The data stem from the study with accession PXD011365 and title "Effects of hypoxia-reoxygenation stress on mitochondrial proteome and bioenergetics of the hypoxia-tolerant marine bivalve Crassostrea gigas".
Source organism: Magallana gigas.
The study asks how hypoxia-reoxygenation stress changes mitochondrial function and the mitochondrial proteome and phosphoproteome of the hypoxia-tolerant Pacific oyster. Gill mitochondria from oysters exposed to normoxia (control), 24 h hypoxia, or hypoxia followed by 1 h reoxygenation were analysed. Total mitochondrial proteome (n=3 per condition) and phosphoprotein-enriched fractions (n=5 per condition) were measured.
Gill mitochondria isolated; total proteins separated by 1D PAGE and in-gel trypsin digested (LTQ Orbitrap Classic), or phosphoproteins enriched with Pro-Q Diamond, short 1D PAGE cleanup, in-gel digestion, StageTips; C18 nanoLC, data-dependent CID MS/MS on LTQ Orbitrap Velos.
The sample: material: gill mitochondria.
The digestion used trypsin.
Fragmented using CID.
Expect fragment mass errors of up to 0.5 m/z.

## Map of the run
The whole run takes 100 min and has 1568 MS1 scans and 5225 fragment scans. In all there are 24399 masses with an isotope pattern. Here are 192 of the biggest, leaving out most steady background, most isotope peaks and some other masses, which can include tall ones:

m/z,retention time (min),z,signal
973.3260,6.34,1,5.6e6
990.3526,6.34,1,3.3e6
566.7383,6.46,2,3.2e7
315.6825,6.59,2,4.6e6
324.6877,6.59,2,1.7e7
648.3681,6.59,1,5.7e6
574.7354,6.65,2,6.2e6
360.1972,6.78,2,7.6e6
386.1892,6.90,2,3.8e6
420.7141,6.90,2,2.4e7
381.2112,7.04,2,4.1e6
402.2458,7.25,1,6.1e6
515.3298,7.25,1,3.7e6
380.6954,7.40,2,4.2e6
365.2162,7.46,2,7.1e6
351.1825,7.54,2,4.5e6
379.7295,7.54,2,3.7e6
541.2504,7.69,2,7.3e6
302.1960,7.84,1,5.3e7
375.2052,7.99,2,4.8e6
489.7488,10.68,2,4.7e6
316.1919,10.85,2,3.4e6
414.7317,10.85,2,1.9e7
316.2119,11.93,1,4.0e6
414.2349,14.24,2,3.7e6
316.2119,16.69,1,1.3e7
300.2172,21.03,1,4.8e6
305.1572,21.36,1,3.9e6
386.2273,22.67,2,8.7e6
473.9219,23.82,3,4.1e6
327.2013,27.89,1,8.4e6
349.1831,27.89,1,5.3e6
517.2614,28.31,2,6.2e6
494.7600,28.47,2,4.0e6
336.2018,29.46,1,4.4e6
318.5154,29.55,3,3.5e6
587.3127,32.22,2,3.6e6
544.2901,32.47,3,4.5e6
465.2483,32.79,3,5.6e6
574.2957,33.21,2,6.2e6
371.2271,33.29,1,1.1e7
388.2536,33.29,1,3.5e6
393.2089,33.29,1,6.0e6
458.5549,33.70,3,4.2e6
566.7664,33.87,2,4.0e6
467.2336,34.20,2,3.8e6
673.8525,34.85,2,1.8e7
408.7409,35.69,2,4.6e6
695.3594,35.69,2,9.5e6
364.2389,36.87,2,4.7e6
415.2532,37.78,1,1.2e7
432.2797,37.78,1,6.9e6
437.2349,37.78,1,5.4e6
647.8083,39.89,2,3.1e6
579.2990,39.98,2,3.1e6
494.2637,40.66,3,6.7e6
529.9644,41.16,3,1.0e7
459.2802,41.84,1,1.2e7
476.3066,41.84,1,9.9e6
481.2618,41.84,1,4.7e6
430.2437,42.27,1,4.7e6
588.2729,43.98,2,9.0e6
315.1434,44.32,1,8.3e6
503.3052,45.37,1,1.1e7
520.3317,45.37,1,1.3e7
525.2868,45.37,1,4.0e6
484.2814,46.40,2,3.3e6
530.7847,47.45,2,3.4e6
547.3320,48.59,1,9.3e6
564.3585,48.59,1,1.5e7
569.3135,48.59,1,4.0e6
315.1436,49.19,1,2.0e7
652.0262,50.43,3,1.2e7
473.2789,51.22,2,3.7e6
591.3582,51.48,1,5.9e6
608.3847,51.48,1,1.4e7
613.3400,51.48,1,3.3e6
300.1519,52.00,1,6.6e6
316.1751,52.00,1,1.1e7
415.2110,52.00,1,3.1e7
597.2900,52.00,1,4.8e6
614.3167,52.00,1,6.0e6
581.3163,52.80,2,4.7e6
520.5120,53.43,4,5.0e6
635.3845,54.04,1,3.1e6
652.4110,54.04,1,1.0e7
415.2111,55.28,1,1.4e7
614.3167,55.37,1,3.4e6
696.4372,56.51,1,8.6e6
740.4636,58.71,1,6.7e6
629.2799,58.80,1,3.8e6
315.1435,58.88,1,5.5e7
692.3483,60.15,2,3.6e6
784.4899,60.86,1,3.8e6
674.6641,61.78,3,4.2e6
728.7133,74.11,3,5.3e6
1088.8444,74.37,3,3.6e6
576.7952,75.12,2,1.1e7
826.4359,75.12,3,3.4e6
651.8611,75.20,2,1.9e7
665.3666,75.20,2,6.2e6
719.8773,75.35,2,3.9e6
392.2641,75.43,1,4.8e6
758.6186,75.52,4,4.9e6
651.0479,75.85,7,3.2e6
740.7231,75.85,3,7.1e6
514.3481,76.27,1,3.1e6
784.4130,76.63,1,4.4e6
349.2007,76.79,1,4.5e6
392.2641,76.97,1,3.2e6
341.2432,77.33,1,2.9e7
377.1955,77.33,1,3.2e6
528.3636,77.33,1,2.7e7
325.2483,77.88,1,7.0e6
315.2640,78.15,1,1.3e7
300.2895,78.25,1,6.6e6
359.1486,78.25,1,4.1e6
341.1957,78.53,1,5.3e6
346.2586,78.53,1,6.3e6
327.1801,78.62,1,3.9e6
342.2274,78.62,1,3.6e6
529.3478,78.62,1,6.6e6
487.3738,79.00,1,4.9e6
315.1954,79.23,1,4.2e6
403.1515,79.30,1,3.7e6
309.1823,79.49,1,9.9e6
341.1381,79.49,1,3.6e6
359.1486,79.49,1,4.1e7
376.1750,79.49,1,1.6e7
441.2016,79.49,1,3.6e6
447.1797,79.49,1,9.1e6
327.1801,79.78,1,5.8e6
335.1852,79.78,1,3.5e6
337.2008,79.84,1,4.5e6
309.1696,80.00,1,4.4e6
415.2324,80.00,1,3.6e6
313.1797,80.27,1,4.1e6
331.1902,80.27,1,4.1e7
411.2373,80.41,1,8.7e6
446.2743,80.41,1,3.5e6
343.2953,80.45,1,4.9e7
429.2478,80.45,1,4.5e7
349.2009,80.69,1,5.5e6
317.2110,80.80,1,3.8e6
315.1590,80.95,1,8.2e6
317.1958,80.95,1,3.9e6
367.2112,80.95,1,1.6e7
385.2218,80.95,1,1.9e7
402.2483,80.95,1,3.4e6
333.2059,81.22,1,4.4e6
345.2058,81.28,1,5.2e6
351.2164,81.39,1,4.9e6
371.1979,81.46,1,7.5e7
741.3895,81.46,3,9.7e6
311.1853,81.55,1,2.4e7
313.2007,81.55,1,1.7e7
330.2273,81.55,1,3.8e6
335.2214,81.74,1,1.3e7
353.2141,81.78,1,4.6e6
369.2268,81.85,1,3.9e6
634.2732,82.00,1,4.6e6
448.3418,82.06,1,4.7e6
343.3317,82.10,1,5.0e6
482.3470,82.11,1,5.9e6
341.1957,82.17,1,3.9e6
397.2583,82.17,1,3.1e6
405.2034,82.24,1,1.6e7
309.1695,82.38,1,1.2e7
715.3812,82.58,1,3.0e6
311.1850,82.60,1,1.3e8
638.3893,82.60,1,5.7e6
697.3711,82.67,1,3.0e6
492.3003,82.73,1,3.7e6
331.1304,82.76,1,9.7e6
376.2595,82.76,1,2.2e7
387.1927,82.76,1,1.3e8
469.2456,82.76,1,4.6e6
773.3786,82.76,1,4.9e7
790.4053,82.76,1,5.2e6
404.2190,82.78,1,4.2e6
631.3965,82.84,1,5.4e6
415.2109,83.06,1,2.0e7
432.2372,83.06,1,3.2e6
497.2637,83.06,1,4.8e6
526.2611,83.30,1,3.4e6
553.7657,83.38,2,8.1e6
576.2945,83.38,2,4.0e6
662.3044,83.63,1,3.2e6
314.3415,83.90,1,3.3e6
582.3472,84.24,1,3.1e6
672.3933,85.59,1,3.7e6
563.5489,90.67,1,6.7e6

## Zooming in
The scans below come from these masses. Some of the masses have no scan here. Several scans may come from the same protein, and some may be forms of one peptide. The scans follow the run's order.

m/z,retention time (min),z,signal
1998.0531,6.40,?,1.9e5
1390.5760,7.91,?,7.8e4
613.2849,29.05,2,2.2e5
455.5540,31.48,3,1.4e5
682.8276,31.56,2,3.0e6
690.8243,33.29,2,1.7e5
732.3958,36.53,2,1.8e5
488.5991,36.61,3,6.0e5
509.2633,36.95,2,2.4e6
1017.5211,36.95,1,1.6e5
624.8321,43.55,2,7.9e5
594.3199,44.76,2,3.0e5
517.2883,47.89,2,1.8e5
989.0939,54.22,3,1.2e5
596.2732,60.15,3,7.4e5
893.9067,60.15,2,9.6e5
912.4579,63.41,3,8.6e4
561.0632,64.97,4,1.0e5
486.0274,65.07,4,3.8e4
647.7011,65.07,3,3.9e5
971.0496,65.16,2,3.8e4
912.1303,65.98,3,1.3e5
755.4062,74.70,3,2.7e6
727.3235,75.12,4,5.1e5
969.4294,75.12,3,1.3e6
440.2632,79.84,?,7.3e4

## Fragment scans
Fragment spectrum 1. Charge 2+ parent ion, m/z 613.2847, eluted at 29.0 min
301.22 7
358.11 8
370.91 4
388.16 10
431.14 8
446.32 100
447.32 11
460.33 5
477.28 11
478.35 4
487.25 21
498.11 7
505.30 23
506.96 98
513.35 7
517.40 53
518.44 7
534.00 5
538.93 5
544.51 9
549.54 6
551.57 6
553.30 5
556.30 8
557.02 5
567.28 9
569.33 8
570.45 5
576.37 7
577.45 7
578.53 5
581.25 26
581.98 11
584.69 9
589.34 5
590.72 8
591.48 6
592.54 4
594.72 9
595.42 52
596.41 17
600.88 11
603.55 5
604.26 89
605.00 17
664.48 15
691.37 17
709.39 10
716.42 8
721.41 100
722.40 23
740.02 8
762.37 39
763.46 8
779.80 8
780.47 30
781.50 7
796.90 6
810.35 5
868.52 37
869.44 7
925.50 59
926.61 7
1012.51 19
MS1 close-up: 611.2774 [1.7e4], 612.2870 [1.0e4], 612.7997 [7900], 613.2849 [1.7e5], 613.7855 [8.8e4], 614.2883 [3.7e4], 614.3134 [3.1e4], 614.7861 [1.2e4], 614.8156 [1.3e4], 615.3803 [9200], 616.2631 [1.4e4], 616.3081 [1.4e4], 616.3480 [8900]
Assigned peaks:
446.32  y4
517.40  y5 +A
664.48  y6 +M[Oxidation]
721.41  y7 +G
868.52  y8 +F
925.50  y9 +G
1012.51  y10 +S
506.96  y10(2+)
556.30  y11(2+) +V
301.22  b4
358.11  b5 +G
505.30  b6 +F
709.39  b8 +GM[Oxidation]
780.47  b9 +A
487.25  b6-H2O
691.37  b8-H2O
762.37  b9-H2O
477.28  a6
604.26  p-H2O(2+)
447.32  y4 iso1
518.44  y5 iso1
722.40  y7 iso1
763.46  b9-H2O iso1
781.50  b9 iso1
869.44  y8 iso1
926.61  y9 iso1
Candidates, best first:
#1 GGVSGFGM[Oxidation]APSSR (confidence 99%)
From: Derlin (CGI_10023795, K1R606, Magallana gigas)

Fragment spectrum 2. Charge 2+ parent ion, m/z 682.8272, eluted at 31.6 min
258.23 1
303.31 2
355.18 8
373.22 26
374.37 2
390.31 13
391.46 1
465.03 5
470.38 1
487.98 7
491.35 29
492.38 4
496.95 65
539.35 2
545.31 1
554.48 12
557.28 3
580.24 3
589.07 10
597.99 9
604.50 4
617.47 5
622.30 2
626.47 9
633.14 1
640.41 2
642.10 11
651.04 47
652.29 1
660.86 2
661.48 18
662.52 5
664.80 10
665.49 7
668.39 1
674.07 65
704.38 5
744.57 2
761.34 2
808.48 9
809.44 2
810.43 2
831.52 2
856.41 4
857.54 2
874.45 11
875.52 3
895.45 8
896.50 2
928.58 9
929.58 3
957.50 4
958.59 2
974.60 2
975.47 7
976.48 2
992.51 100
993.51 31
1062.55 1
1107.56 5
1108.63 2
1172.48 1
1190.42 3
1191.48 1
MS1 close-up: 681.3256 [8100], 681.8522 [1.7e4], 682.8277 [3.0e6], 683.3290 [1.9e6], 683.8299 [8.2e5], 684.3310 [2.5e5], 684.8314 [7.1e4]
Assigned peaks:
303.31  y2 +QR
390.31  y3 +S
491.35  y4 +T
604.50  y5 +L
661.48  y6 +G
808.48  y7 +M[Oxidation]
895.45  y8 +S
992.51  y9 +P
496.95  y9(2+)
1107.56  y10 +D
554.48  y10(2+)
597.99  y11(2+) +S
626.47  y12(2+) +G
258.23  b3 +LGS
373.22  b4 +D
557.28  b6 +PS
704.38  b7 +M[Oxidation]
761.34  b8 +G
874.45  b9 +L
975.47  b10 +T
1062.55  b11 +S
974.60  y9-H2O
589.07  y11-H2O(2+)
355.18  b4-H2O
539.35  b6-H2O
856.41  b9-H2O
957.50  b10-H2O
674.07  p-H2O(2+)
374.37  b4 iso1
391.46  y3 iso1
492.38  y4 iso1
662.52  y6 iso1
809.44  y7 iso1
857.54  b9-H2O iso1
875.52  b9 iso1
896.50  y8 iso1
958.59  b10-H2O iso1
976.48  b10 iso1
993.51  y9 iso1
1108.63  y10 iso1
Candidates, best first:
#1 LGSDPSM[Oxidation]GLTSQR (confidence 99%)
From: Sodium/potassium-transporting ATPase subunit alpha (CGI_10005591, K1R0L4, Magallana gigas)

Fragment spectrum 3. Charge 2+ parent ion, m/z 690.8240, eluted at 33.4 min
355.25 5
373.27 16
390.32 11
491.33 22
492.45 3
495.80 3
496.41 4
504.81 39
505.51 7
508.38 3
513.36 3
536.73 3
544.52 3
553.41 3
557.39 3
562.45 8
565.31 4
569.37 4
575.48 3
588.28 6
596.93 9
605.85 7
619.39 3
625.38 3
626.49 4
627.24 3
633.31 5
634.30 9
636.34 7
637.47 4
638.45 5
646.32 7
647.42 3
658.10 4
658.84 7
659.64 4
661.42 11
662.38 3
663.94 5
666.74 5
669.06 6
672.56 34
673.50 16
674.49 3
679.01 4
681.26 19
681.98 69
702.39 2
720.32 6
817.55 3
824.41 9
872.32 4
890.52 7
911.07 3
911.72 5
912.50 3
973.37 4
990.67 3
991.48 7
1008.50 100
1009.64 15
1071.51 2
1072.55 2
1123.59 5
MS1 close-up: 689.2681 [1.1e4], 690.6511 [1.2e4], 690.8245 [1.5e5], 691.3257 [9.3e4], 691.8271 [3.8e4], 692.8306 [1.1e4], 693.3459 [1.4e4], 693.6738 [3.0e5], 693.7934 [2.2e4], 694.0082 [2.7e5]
Relative to scan 2, this peptide measures about 15.99 Da heavier. The peaks in common include that scan's b4, b6, y3, y4 and y6. Moved by the same mass, divided by the ion's charge: scan 2's b7 to 720.32, b9 to 890.52, y7 to 824.41, y9 to 1008.50, y9(2+) to 504.81.
Assigned peaks:
390.32  y3 +SQR
491.33  y4 +T
661.42  y6 +GL
824.41  y7 +M[Dioxidation]
1008.50  y9 +PS
504.81  y9(2+)
1123.59  y10 +D
562.45  y10(2+)
605.85  y11(2+) +S
634.30  y12(2+) +G
373.27  b4
557.39  b6 +PS
720.32  b7 +M[Dioxidation]
890.52  b9 +GL
596.93  y11-H2O(2+)
355.25  b4-H2O
702.39  b7-H2O
681.98  p-H2O(2+)
492.45  y4 iso1
662.38  y6 iso1
1009.64  y9 iso1
Candidates, best first:
#1 LGSDPSM[Dioxidation]GLTSQR (confidence 90%)
From: Sodium/potassium-transporting ATPase subunit alpha (CGI_10005591, K1R0L4, Magallana gigas)

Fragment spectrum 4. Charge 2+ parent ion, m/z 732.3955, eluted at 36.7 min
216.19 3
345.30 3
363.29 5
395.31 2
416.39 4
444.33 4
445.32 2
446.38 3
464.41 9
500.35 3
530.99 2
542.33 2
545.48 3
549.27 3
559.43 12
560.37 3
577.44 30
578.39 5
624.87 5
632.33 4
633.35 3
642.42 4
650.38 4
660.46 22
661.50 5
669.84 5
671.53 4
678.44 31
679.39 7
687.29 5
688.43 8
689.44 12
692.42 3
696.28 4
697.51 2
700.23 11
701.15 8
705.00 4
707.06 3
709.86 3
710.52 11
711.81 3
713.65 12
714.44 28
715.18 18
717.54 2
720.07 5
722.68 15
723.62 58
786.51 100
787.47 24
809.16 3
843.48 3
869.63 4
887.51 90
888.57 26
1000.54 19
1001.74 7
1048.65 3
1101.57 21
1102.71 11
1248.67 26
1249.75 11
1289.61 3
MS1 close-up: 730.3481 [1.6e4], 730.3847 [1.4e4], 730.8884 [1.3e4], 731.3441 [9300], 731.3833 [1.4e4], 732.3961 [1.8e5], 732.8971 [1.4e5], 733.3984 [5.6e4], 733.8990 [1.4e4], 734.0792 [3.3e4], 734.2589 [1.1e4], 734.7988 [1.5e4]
Assigned peaks:
416.39  y3 +QIR
545.48  y4 +E
632.33  y5 +S
689.44  y6 +G
786.51  y7 +P
887.51  y8 +T
444.33  y8(2+)
1000.54  y9 +I
1101.57  y10 +T
1248.67  y11 +F
624.87  y11(2+)
216.19  b2 +SK
363.29  b3 +F
464.41  b4 +T
577.44  b5 +I
678.44  b6 +T
1048.65  b10
1289.61  b12 +QI
345.30  b3-H2O
446.38  b4-H2O
559.43  b5-H2O
660.46  b6-H2O
723.62  p-H2O(2+)
578.39  b5 iso1
679.39  b6 iso1
787.47  y7 iso1
888.57  y8 iso1
1001.74  y9 iso1
1102.71  y10 iso1
1249.75  y11 iso1
Candidates, best first:
#1 SKFTITPGSEQIR (confidence 99%)
From: Aconitate hydratase, mitochondrial (A0A8W8JSN8, Magallana gigas)

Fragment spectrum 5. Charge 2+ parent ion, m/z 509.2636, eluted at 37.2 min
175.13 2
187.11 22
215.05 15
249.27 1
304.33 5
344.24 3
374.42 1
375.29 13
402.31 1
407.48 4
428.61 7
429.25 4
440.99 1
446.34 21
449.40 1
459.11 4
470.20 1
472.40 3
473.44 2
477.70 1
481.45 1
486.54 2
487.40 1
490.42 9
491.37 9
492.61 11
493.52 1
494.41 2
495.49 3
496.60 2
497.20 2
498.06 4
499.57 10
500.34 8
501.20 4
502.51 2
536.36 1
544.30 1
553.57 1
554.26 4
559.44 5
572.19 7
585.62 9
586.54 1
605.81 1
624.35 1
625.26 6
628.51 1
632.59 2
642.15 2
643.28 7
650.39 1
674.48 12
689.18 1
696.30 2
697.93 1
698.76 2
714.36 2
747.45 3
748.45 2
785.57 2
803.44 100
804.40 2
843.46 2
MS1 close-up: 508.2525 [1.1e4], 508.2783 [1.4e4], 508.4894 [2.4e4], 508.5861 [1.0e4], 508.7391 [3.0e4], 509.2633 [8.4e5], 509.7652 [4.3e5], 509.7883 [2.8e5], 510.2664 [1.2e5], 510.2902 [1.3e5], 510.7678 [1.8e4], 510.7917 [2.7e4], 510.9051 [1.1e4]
Assigned peaks:
304.33  y2 +ER
375.29  y3 +A
446.34  y4 +A
559.44  y5 +I
674.48  y6 +D
803.44  y7 +E
215.05  b2 +TI
344.24  b3 +E
572.19  b5 +DI
643.28  b6 +A
714.36  b7 +A
843.46  b8 +E
429.25  y4-NH3
785.57  y7-H2O
554.26  b5-H2O
625.26  b6-H2O
696.30  b7-H2O
187.11  a2
804.40  y7 iso1
Candidates, best first:
#1 TIEDIAAER (confidence 99%)
From: Sodium/potassium-transporting ATPase subunit alpha (CGI_10005591, K1R0L4, Magallana gigas)

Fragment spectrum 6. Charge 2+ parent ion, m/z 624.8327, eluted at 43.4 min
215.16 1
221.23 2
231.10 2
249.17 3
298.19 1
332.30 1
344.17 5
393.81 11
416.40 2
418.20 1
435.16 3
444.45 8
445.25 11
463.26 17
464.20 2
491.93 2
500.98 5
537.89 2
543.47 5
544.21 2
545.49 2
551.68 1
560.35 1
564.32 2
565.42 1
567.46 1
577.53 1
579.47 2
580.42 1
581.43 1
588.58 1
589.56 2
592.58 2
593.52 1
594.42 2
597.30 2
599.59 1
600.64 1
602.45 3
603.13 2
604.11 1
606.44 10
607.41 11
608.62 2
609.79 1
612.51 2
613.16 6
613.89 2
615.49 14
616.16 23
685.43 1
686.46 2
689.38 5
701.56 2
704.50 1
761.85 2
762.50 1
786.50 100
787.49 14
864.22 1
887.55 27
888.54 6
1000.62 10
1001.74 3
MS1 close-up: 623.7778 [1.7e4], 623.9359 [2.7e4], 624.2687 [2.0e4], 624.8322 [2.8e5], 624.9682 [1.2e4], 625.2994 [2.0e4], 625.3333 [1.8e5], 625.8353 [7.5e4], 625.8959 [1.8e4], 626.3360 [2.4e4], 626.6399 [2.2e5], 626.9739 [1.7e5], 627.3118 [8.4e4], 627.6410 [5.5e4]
Against scan 4, this peptide measures about 215.13 Da lighter. Shared peaks include that scan's y6, y7, y8, y8(2+) and y9. Shifted by that mass: that scan's b4 to 249.17 (b2 here), b6 to 463.26 (b4 here).
Assigned peaks:
689.38  y6
786.50  y7 +P
393.81  y7(2+)
887.55  y8 +T
444.45  y8(2+)
1000.62  y9 +I
500.98  y9(2+)
249.17  b2 +FT
463.26  b4 +IT
231.10  b2-H2O
344.17  b3-H2O
445.25  b4-H2O
616.16  p-H2O(2+)
464.20  b4 iso1
787.49  y7 iso1
888.54  y8 iso1
1001.74  y9 iso1
Candidates, best first:
#1 FTITPGSEQIR (confidence 99%)
From: Aconitate hydratase, mitochondrial (A0A8W8JSN8, Magallana gigas)

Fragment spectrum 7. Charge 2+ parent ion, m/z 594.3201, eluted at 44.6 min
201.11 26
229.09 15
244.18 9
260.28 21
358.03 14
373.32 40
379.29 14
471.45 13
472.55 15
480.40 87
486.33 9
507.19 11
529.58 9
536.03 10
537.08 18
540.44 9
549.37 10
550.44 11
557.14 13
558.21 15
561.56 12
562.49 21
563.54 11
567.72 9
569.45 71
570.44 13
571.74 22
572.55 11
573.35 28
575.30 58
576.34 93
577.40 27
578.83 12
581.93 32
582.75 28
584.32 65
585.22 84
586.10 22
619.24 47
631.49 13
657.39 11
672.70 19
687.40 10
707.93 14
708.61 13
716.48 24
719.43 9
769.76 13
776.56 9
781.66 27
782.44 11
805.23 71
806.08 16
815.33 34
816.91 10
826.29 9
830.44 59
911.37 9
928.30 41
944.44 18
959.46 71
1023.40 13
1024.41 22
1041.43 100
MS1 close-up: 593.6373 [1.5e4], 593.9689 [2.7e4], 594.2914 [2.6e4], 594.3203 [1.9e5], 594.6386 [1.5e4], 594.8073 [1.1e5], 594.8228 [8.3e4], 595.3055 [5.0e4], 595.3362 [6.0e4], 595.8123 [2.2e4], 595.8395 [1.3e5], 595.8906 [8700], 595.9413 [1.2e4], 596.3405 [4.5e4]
Assigned peaks:
260.28  y2 +IK
373.32  y3 +L
569.45  y5 +PV
716.48  y6 +M[Oxidation]
830.44  y7 +N
959.46  y8 +E
480.40  y8(2+)
537.08  y9(2+) +I
229.09  b2 +DI
358.03  b3 +E
619.24  b5 +NM[Oxidation]
815.33  b7 +PV
928.30  b8 +L
1041.43  b9 +I
911.37  b8-NH3
1024.41  b9-NH3
201.11  a2
585.22  p-H2O(2+)
570.44  y5 iso1
Candidates, best first:
#1 DIENM[Oxidation]PVLIK (confidence 99%)
From: Aconitate hydratase, mitochondrial (A0A8W8JSN8, Magallana gigas)

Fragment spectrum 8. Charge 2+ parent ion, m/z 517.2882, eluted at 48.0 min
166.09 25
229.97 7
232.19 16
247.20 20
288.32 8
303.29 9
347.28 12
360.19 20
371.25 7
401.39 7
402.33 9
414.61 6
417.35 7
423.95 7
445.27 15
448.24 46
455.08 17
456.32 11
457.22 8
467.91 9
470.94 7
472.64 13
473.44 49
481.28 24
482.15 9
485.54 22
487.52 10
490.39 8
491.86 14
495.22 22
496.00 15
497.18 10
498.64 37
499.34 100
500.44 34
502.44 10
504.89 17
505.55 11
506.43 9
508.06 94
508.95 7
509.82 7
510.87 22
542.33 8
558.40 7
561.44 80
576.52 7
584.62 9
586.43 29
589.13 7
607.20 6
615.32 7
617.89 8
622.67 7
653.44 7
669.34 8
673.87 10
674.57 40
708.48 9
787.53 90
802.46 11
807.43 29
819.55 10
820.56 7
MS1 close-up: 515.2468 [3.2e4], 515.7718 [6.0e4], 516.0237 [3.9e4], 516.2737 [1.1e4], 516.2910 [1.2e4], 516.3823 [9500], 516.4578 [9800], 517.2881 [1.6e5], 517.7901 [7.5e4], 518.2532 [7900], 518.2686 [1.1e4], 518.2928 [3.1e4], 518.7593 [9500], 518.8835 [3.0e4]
Assigned peaks:
232.19  y2 +GR
347.28  y3 +D
448.24  y4 +T
561.44  y5 +L
674.57  y6 +L
787.53  y7 +L
467.91  y8(2+) +M[Oxidation]
247.20  b2 +VM[Oxidation]
360.19  b3 +L
473.44  b4 +L
586.43  b5 +L
802.46  b7 +TD
558.40  a5
508.06  p-H2O(2+)
Candidates, best first:
#1 VM[Oxidation]LLLTDGR (confidence 99%)
From: a variant or close relative of Fibropellin-1 (A0A8W8MEQ3, Magallana gigas)

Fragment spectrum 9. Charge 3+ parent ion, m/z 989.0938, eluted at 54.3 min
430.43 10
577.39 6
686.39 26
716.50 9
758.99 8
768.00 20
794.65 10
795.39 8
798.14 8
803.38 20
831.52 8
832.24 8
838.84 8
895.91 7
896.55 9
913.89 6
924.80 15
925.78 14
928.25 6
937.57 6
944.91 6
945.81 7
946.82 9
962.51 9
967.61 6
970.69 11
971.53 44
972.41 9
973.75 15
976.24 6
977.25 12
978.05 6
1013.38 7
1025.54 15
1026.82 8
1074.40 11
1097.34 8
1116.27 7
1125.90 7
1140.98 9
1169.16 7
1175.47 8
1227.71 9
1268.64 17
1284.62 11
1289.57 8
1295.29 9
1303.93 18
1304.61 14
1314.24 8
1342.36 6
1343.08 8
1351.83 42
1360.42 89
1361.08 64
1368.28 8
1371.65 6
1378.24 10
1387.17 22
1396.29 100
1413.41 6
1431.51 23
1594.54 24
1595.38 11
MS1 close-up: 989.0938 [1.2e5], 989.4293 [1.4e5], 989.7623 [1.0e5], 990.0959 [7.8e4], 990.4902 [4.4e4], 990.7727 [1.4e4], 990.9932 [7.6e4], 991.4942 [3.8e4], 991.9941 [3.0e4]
Assigned peaks:
430.43  y4
577.39  y5 +M[Oxidation]
795.39  y6 +W[Dioxidation]
1025.54  y8 +ET
1227.71  y10 +SD
1284.62  y11 +G
1371.65  y12 +S
686.39  y12(2+)
768.00  y13(2+) +Y
838.84  y15(2+) +AA
895.91  y16(2+) +N
946.82  y17(2+) +T
1125.90  y20(2+) +DDQ
1169.16  y21(2+) +S
831.52  b8
1074.40  b10 +DQ
1175.47  b11 +T
1289.57  b12 +N
1431.51  b14 +AA
716.50  b14(2+)
1594.54  b15 +Y
798.14  b15(2+)
970.69  b19(2+)
1396.29  b26(2+)
758.99  y13-H2O(2+)
937.57  y17-H2O(2+)
928.25  b9-H2O
832.24  b16-H2O(2+)
1351.83  b25-H2O(2+)
1387.17  b26-H2O(2+)
803.38  y14(2+) or a8
1360.42  b25(2+) or b13
1595.38  b15 iso1
Candidates, best first:
#1 IVEADTSDDQTNAAYSGSDETW[Dioxidation]M[Oxidation]ALAR (confidence 90%)
From: Sodium/potassium-transporting ATPase subunit alpha (CGI_10005591, K1R0L4, Magallana gigas)

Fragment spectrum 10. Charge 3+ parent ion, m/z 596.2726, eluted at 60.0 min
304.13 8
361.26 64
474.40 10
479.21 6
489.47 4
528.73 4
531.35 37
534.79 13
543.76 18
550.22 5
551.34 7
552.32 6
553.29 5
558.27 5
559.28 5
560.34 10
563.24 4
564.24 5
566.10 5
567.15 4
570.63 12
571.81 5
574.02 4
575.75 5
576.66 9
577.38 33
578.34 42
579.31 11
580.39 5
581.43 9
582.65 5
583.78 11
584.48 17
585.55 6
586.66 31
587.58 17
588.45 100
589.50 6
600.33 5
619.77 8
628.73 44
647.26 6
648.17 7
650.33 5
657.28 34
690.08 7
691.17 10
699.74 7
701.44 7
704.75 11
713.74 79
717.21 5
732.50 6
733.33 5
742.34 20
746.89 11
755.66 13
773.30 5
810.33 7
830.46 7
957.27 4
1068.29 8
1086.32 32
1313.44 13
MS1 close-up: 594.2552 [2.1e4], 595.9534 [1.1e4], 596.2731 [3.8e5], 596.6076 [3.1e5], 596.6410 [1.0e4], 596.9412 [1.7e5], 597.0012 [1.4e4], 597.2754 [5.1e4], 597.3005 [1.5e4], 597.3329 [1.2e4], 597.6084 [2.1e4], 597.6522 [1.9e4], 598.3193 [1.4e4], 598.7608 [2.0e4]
Assigned peaks:
304.13  y2 +ER
361.26  y3 +G
474.40  y4 +L
531.35  y5 +G
588.45  y6 +G
701.44  y7 +L
830.46  y8 +E
489.47  y9(2+) +M[Oxidation]
647.26  b6
810.33  b7 +Y
957.27  b8 +M[Oxidation]
479.21  b8(2+)
1086.32  b9 +E
543.76  b9(2+)
600.33  b10(2+) +L
628.73  b11(2+) +G
1313.44  b12 +G
657.28  b12(2+)
713.74  b13(2+) +L
742.34  b14(2+) +G
558.27  b5-H2O
559.28  b5-NH3
534.79  b9-H2O(2+)
704.75  b13-H2O(2+)
589.50  y6 iso1
Candidates, best first:
#1 EAFNNAYM[Oxidation]ELGGLGER (confidence 99%)
From: Sodium/potassium-transporting ATPase subunit alpha (CGI_10005591, K1R0L4, Magallana gigas)

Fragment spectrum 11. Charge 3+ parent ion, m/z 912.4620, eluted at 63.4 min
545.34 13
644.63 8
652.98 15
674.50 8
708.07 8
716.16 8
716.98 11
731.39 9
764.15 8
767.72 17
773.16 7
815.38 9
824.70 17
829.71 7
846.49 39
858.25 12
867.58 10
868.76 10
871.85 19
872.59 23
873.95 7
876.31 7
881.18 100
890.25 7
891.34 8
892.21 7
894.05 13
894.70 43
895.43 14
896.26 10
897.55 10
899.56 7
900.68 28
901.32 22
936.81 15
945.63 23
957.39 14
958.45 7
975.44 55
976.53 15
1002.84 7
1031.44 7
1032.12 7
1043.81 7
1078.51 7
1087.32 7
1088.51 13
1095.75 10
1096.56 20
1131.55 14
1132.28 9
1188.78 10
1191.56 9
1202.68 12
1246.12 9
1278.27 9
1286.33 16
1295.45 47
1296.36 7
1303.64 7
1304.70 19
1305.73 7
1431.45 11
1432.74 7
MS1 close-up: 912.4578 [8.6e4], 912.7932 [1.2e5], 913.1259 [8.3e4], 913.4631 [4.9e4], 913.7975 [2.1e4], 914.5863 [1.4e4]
Assigned peaks:
545.34  y5
674.50  y6 +E
731.39  y7 +G
846.49  y8 +N[Deamidated]
975.44  y9 +E
1088.51  y10 +I
1202.68  y11 +N
1303.64  y12 +T
773.16  y15(2+) +IGA
829.71  y16(2+) +L
1043.81  y20(2+)
1078.51  b10
1191.56  b11 +L
1304.70  b12 +I
652.98  b12(2+)
1432.74  b14 +GA
767.72  b15(2+) +T
824.70  b16(2+) +N
881.18  b17(2+) +I
945.63  b18(2+) +E
1031.44  b20(2+) +N[Deamidated]G
1131.55  b22(2+) +EA
1188.78  b23(2+) +N
1295.45  b25(2+) +NV
1286.33  b25-H2O(2+)
976.53  y9 iso1
1305.73  b12 iso1
Candidates, best first:
#1 GHLDNISNNLLIGATNIEN[Deamidated]GEANNVK (confidence 99%)
From: Aconitate hydratase, mitochondrial (A0A8W8JSN8, Magallana gigas)

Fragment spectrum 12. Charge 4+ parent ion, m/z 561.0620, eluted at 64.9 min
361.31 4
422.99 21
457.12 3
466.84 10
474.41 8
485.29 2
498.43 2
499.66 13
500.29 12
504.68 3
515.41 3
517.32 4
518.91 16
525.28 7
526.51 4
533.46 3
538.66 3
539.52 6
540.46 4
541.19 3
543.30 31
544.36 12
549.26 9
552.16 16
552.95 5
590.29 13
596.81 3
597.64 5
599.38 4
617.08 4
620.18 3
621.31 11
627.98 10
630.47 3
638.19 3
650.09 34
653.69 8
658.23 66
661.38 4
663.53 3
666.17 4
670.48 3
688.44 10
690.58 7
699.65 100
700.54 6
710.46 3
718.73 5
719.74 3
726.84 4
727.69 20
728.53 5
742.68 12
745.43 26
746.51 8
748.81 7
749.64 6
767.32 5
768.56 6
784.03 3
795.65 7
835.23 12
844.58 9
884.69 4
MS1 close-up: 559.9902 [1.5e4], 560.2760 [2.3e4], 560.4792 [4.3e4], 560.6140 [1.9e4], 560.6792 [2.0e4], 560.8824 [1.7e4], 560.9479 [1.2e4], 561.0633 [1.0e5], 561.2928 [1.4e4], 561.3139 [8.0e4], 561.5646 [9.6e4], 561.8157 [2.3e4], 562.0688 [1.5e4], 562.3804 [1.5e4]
Assigned peaks:
361.31  y3 +DVK
474.41  y4 +I
688.44  y6 +DV
745.43  y7 +G
844.58  y8 +V
422.99  y8(2+)
658.23  y12(2+)
543.30  y15(3+) +IKA
650.09  b12(2+)
699.65  b13(2+) +V
466.84  b13(3+)
518.91  b15(3+) +VG
835.23  b16(2+) +D
590.29  b17(3+) +V
627.98  b18(3+) +I
746.51  y7 iso1
Candidates, best first:
#1 N[Deamidated]GKISNIKAEELVVGDVIDVK (confidence 70%)
#2 NGKISN[Deamidated]IKAEELVVGDVIDVK (confidence 25%)
From: Sodium/potassium-transporting ATPase subunit alpha (CGI_10005591, K1R0L4, Magallana gigas)

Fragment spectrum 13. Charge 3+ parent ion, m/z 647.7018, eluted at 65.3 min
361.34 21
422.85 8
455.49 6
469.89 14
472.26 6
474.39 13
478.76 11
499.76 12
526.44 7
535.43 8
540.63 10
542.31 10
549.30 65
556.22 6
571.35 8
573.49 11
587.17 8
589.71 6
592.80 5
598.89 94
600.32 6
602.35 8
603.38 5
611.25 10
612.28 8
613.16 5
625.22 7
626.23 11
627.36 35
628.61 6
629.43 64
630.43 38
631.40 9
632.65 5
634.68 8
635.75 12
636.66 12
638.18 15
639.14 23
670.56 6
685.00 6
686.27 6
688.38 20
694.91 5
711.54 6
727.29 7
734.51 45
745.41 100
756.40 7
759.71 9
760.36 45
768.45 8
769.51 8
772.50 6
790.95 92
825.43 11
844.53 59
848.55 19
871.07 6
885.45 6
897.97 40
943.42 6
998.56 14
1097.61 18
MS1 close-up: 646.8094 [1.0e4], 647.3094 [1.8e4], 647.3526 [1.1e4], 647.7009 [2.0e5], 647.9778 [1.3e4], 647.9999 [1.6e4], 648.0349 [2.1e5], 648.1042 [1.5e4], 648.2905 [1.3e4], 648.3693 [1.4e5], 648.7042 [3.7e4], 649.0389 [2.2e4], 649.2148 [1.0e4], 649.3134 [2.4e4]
Assigned peaks:
361.34  y3 +DVK
474.39  y4 +I
573.49  y5 +V
688.38  y6 +D
745.41  y7 +G
844.53  y8 +V
422.85  y8(2+)
943.42  y9 +V
472.26  y9(2+)
871.07  y16(2+)
756.40  b7
885.45  b8 +E
998.56  b9 +L
499.76  b9(2+)
1097.61  b10 +V
549.30  b10(2+)
598.89  b11(2+) +V
734.51  b14(2+) +GDV
790.95  b15(2+) +I
848.55  b16(2+) +D
897.97  b17(2+) +V
627.36  b6 or b12(2+)
Candidates, best first:
#1 ISNIKAEELVVGDVIDVK (confidence 99%)
From: Sodium/potassium-transporting ATPase subunit alpha (CGI_10005591, K1R0L4, Magallana gigas)

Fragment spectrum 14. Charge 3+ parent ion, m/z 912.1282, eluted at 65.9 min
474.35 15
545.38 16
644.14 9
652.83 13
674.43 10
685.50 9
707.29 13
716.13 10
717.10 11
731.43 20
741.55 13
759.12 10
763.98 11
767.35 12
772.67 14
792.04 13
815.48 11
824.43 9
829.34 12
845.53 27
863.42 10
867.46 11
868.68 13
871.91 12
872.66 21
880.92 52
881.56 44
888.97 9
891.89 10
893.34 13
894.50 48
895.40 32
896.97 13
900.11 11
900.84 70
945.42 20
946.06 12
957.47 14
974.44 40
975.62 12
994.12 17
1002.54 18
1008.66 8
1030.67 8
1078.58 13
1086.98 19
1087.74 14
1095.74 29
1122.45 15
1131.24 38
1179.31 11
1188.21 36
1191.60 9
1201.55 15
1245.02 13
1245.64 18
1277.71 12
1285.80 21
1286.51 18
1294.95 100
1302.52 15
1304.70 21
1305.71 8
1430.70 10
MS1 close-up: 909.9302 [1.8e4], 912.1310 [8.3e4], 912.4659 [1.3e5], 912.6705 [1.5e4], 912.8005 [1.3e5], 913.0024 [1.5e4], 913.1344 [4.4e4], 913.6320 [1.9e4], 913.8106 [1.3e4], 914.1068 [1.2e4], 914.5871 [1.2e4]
Relative to scan 11, this peptide measures about 1.00 Da lighter. Shared peaks include scan 11's b17(2+), b18(2+), b22(2+), y5, y6, y7, y15(2+) and y16(2+).
Assigned peaks:
474.35  y4
545.38  y5 +A
674.43  y6 +E
731.43  y7 +G
845.53  y8 +N
974.44  y9 +E
1201.55  y11 +NI
1302.52  y12 +T
1430.70  y14 +GA
716.13  y14(2+)
772.67  y15(2+) +I
829.34  y16(2+) +L
893.34  y25(3+)
1078.58  b10
1191.60  b11 +L
1304.70  b12 +I
652.83  b12(2+)
717.10  b14(2+) +GA
767.35  b15(2+) +T
824.43  b16(2+) +N
880.92  b17(2+) +I
945.42  b18(2+) +E
1002.54  b19(2+) +N
1095.74  b21(2+) +GE
1131.24  b22(2+) +A
1188.21  b23(2+) +N
1245.02  b24(2+) +N
1294.95  b25(2+) +V
957.47  y9-NH3
1179.31  b23-H2O(2+)
975.62  y9 iso1
1305.71  b12 iso1
Candidates, best first:
#1 GHLDNISNNLLIGATNIENGEANNVK (confidence 99%)
From: Aconitate hydratase, mitochondrial (A0A8W8JSN8, Magallana gigas)

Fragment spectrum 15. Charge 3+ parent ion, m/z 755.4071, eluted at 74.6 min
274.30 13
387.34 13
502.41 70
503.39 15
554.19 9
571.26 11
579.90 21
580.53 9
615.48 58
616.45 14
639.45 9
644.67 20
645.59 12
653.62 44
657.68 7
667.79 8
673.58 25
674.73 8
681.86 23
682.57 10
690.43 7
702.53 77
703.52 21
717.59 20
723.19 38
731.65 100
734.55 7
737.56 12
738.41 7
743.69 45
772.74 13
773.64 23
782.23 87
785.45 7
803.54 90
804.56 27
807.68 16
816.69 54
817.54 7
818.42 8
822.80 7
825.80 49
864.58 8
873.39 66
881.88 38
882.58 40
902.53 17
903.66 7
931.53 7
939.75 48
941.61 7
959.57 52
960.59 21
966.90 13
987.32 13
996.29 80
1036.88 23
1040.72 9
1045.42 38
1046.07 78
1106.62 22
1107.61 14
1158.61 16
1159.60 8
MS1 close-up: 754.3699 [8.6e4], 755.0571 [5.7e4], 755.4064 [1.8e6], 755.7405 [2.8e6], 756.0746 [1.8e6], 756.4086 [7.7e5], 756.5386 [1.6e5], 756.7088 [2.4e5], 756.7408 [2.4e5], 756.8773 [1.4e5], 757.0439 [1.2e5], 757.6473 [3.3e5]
Assigned peaks:
274.30  y2 +VR
387.34  y3 +I
502.41  y4 +D
615.48  y5 +L
702.53  y6 +S
803.54  y7 +T
902.53  y8 +V
959.57  y9 +G
1106.62  y10 +F
554.19  y10(2+)
667.79  y12(2+) +NI
966.90  y17(2+)
717.59  y19(3+) +AF
690.43  b6
818.42  b7 +K
931.53  b8 +I
1158.61  b10 +NI
579.90  b10(2+)
653.62  b11(2+) +F
681.86  b12(2+) +G
731.65  b13(2+) +V
782.23  b14(2+) +T
825.80  b15(2+) +S
881.88  b16(2+) +L
939.75  b17(2+) +D
996.29  b18(2+) +I
785.45  y7-H2O
941.61  y9-H2O
816.69  b15-H2O(2+)
987.32  b18-H2O(2+)
1045.42  b19(2+) or b9
503.39  y4 iso1
616.45  y5 iso1
703.52  y6 iso1
804.56  y7 iso1
903.66  y8 iso1
960.59  y9 iso1
1107.61  y10 iso1
1159.60  b10 iso1
Candidates, best first:
#1 NAFNENKINIFGVTSLDIVR (confidence 99%)
From: Malate dehydrogenase, mitochondrial (CGI_10015004, K1R4Z3, Magallana gigas)

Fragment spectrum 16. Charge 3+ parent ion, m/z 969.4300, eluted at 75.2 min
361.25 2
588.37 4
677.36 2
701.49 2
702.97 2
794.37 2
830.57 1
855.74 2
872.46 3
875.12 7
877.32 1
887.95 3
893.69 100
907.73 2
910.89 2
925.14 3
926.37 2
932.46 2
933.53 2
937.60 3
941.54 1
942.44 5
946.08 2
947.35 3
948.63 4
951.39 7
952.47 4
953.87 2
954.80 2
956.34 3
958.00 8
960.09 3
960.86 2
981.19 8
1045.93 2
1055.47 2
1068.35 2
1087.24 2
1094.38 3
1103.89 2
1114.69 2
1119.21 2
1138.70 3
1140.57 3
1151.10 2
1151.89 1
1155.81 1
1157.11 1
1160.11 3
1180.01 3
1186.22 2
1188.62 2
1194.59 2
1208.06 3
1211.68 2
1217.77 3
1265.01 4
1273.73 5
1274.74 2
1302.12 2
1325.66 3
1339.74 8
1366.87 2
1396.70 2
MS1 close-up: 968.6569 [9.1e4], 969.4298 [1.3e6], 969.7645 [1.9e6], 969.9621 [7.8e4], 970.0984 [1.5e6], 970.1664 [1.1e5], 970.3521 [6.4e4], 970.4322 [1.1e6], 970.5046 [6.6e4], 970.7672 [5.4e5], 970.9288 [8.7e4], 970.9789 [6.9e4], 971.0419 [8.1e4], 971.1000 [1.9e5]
Against scan 10, the neutral mass is about 1119.47 Da heavier. Recurring here: that scan's y7. Shifted by that mass, divided by the ion's charge: scan 10's b11(2+) to 1188.62 (b20(2+) here), b13(2+) to 1273.73 (b22(2+) here).
Assigned peaks:
701.49  y7
1140.57  y10 +YM[Oxidation]E
1325.66  y12 +NA
1339.74  y23(2+)
1188.62  b20(2+)
1273.73  b22(2+) +GL
1366.87  b24(2+) +GE
947.35  b8-NH3
893.69  y23(3+) or y16(2+)
Candidates, best first:
#1 EVPM[Oxidation]DDNFREAFNNAYM[Oxidation]ELGGLGER (confidence 99%)
From: Sodium/potassium-transporting ATPase subunit alpha (CGI_10005591, K1R0L4, Magallana gigas)

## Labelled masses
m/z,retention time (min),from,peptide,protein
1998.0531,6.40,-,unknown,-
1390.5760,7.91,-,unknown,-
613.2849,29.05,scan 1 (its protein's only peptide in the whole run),GGVSGFGM[Oxidation]APSSR,Derlin (K1R606) (rests on one peptide)
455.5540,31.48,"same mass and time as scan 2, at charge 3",LGSDPSM[Oxidation]GLTSQR,Sodium/potassium-transporting ATPase subunit alpha (K1R0L4)
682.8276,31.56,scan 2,LGSDPSM[Oxidation]GLTSQR,Sodium/potassium-transporting ATPase subunit alpha (K1R0L4)
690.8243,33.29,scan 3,LGSDPSM[Dioxidation]GLTSQR,Sodium/potassium-transporting ATPase subunit alpha (K1R0L4)
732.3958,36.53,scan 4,SKFTITPGSEQIR,"Aconitate hydratase, mitochondrial (A0A8W8JSN8)"
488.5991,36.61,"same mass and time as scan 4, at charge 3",SKFTITPGSEQIR,"Aconitate hydratase, mitochondrial (A0A8W8JSN8)"
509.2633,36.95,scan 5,TIEDIAAER,Sodium/potassium-transporting ATPase subunit alpha (K1R0L4)
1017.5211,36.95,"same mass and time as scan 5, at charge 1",TIEDIAAER,Sodium/potassium-transporting ATPase subunit alpha (K1R0L4)
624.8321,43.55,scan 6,FTITPGSEQIR,"Aconitate hydratase, mitochondrial (A0A8W8JSN8)"
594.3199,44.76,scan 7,DIENM[Oxidation]PVLIK,"Aconitate hydratase, mitochondrial (A0A8W8JSN8)"
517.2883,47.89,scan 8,VM[Oxidation]LLLTDGR,a variant or close relative of Fibropellin-1 (A0A8W8MEQ3)
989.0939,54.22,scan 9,IVEADTSDDQTNAAYSGSDETW[Dioxidation]M[Oxidation]ALAR,Sodium/potassium-transporting ATPase subunit alpha (K1R0L4)
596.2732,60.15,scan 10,EAFNNAYM[Oxidation]ELGGLGER,Sodium/potassium-transporting ATPase subunit alpha (K1R0L4)
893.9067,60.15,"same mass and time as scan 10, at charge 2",EAFNNAYM[Oxidation]ELGGLGER,Sodium/potassium-transporting ATPase subunit alpha (K1R0L4)
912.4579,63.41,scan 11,GHLDNISNNLLIGATNIEN[Deamidated]GEANNVK,"Aconitate hydratase, mitochondrial (A0A8W8JSN8)"
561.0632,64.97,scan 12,N[Deamidated]GKISNIKAEELVVGDVIDVK (site uncertain),Sodium/potassium-transporting ATPase subunit alpha (K1R0L4)
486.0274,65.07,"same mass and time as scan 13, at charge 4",ISNIKAEELVVGDVIDVK,Sodium/potassium-transporting ATPase subunit alpha (K1R0L4)
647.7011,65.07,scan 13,ISNIKAEELVVGDVIDVK,Sodium/potassium-transporting ATPase subunit alpha (K1R0L4)
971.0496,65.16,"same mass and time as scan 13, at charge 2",ISNIKAEELVVGDVIDVK,Sodium/potassium-transporting ATPase subunit alpha (K1R0L4)
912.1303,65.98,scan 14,GHLDNISNNLLIGATNIENGEANNVK,"Aconitate hydratase, mitochondrial (A0A8W8JSN8)"
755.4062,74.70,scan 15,NAFNENKINIFGVTSLDIVR,"Malate dehydrogenase, mitochondrial (K1R4Z3)"
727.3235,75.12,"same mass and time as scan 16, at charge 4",EVPM[Oxidation]DDNFREAFNNAYM[Oxidation]ELGGLGER,Sodium/potassium-transporting ATPase subunit alpha (K1R0L4)
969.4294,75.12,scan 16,EVPM[Oxidation]DDNFREAFNNAYM[Oxidation]ELGGLGER,Sodium/potassium-transporting ATPase subunit alpha (K1R0L4)
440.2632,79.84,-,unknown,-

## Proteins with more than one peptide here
- Scans 2, 3, 5, 9, 10, 12, 13 and 16: 7 peptides of Sodium/potassium-transporting ATPase subunit alpha (CGI_10005591, K1R0L4, Magallana gigas). These scans cover residues 99-111, 218-238, 441-467, 553-577 and 666-674 of its 1050 residues.
- Scans 4, 6, 7, 11 and 14: 4 peptides of Aconitate hydratase, mitochondrial (A0A8W8JSN8, Magallana gigas). These scans cover residues 413-425, 579-588 and 609-634 of its 783 residues.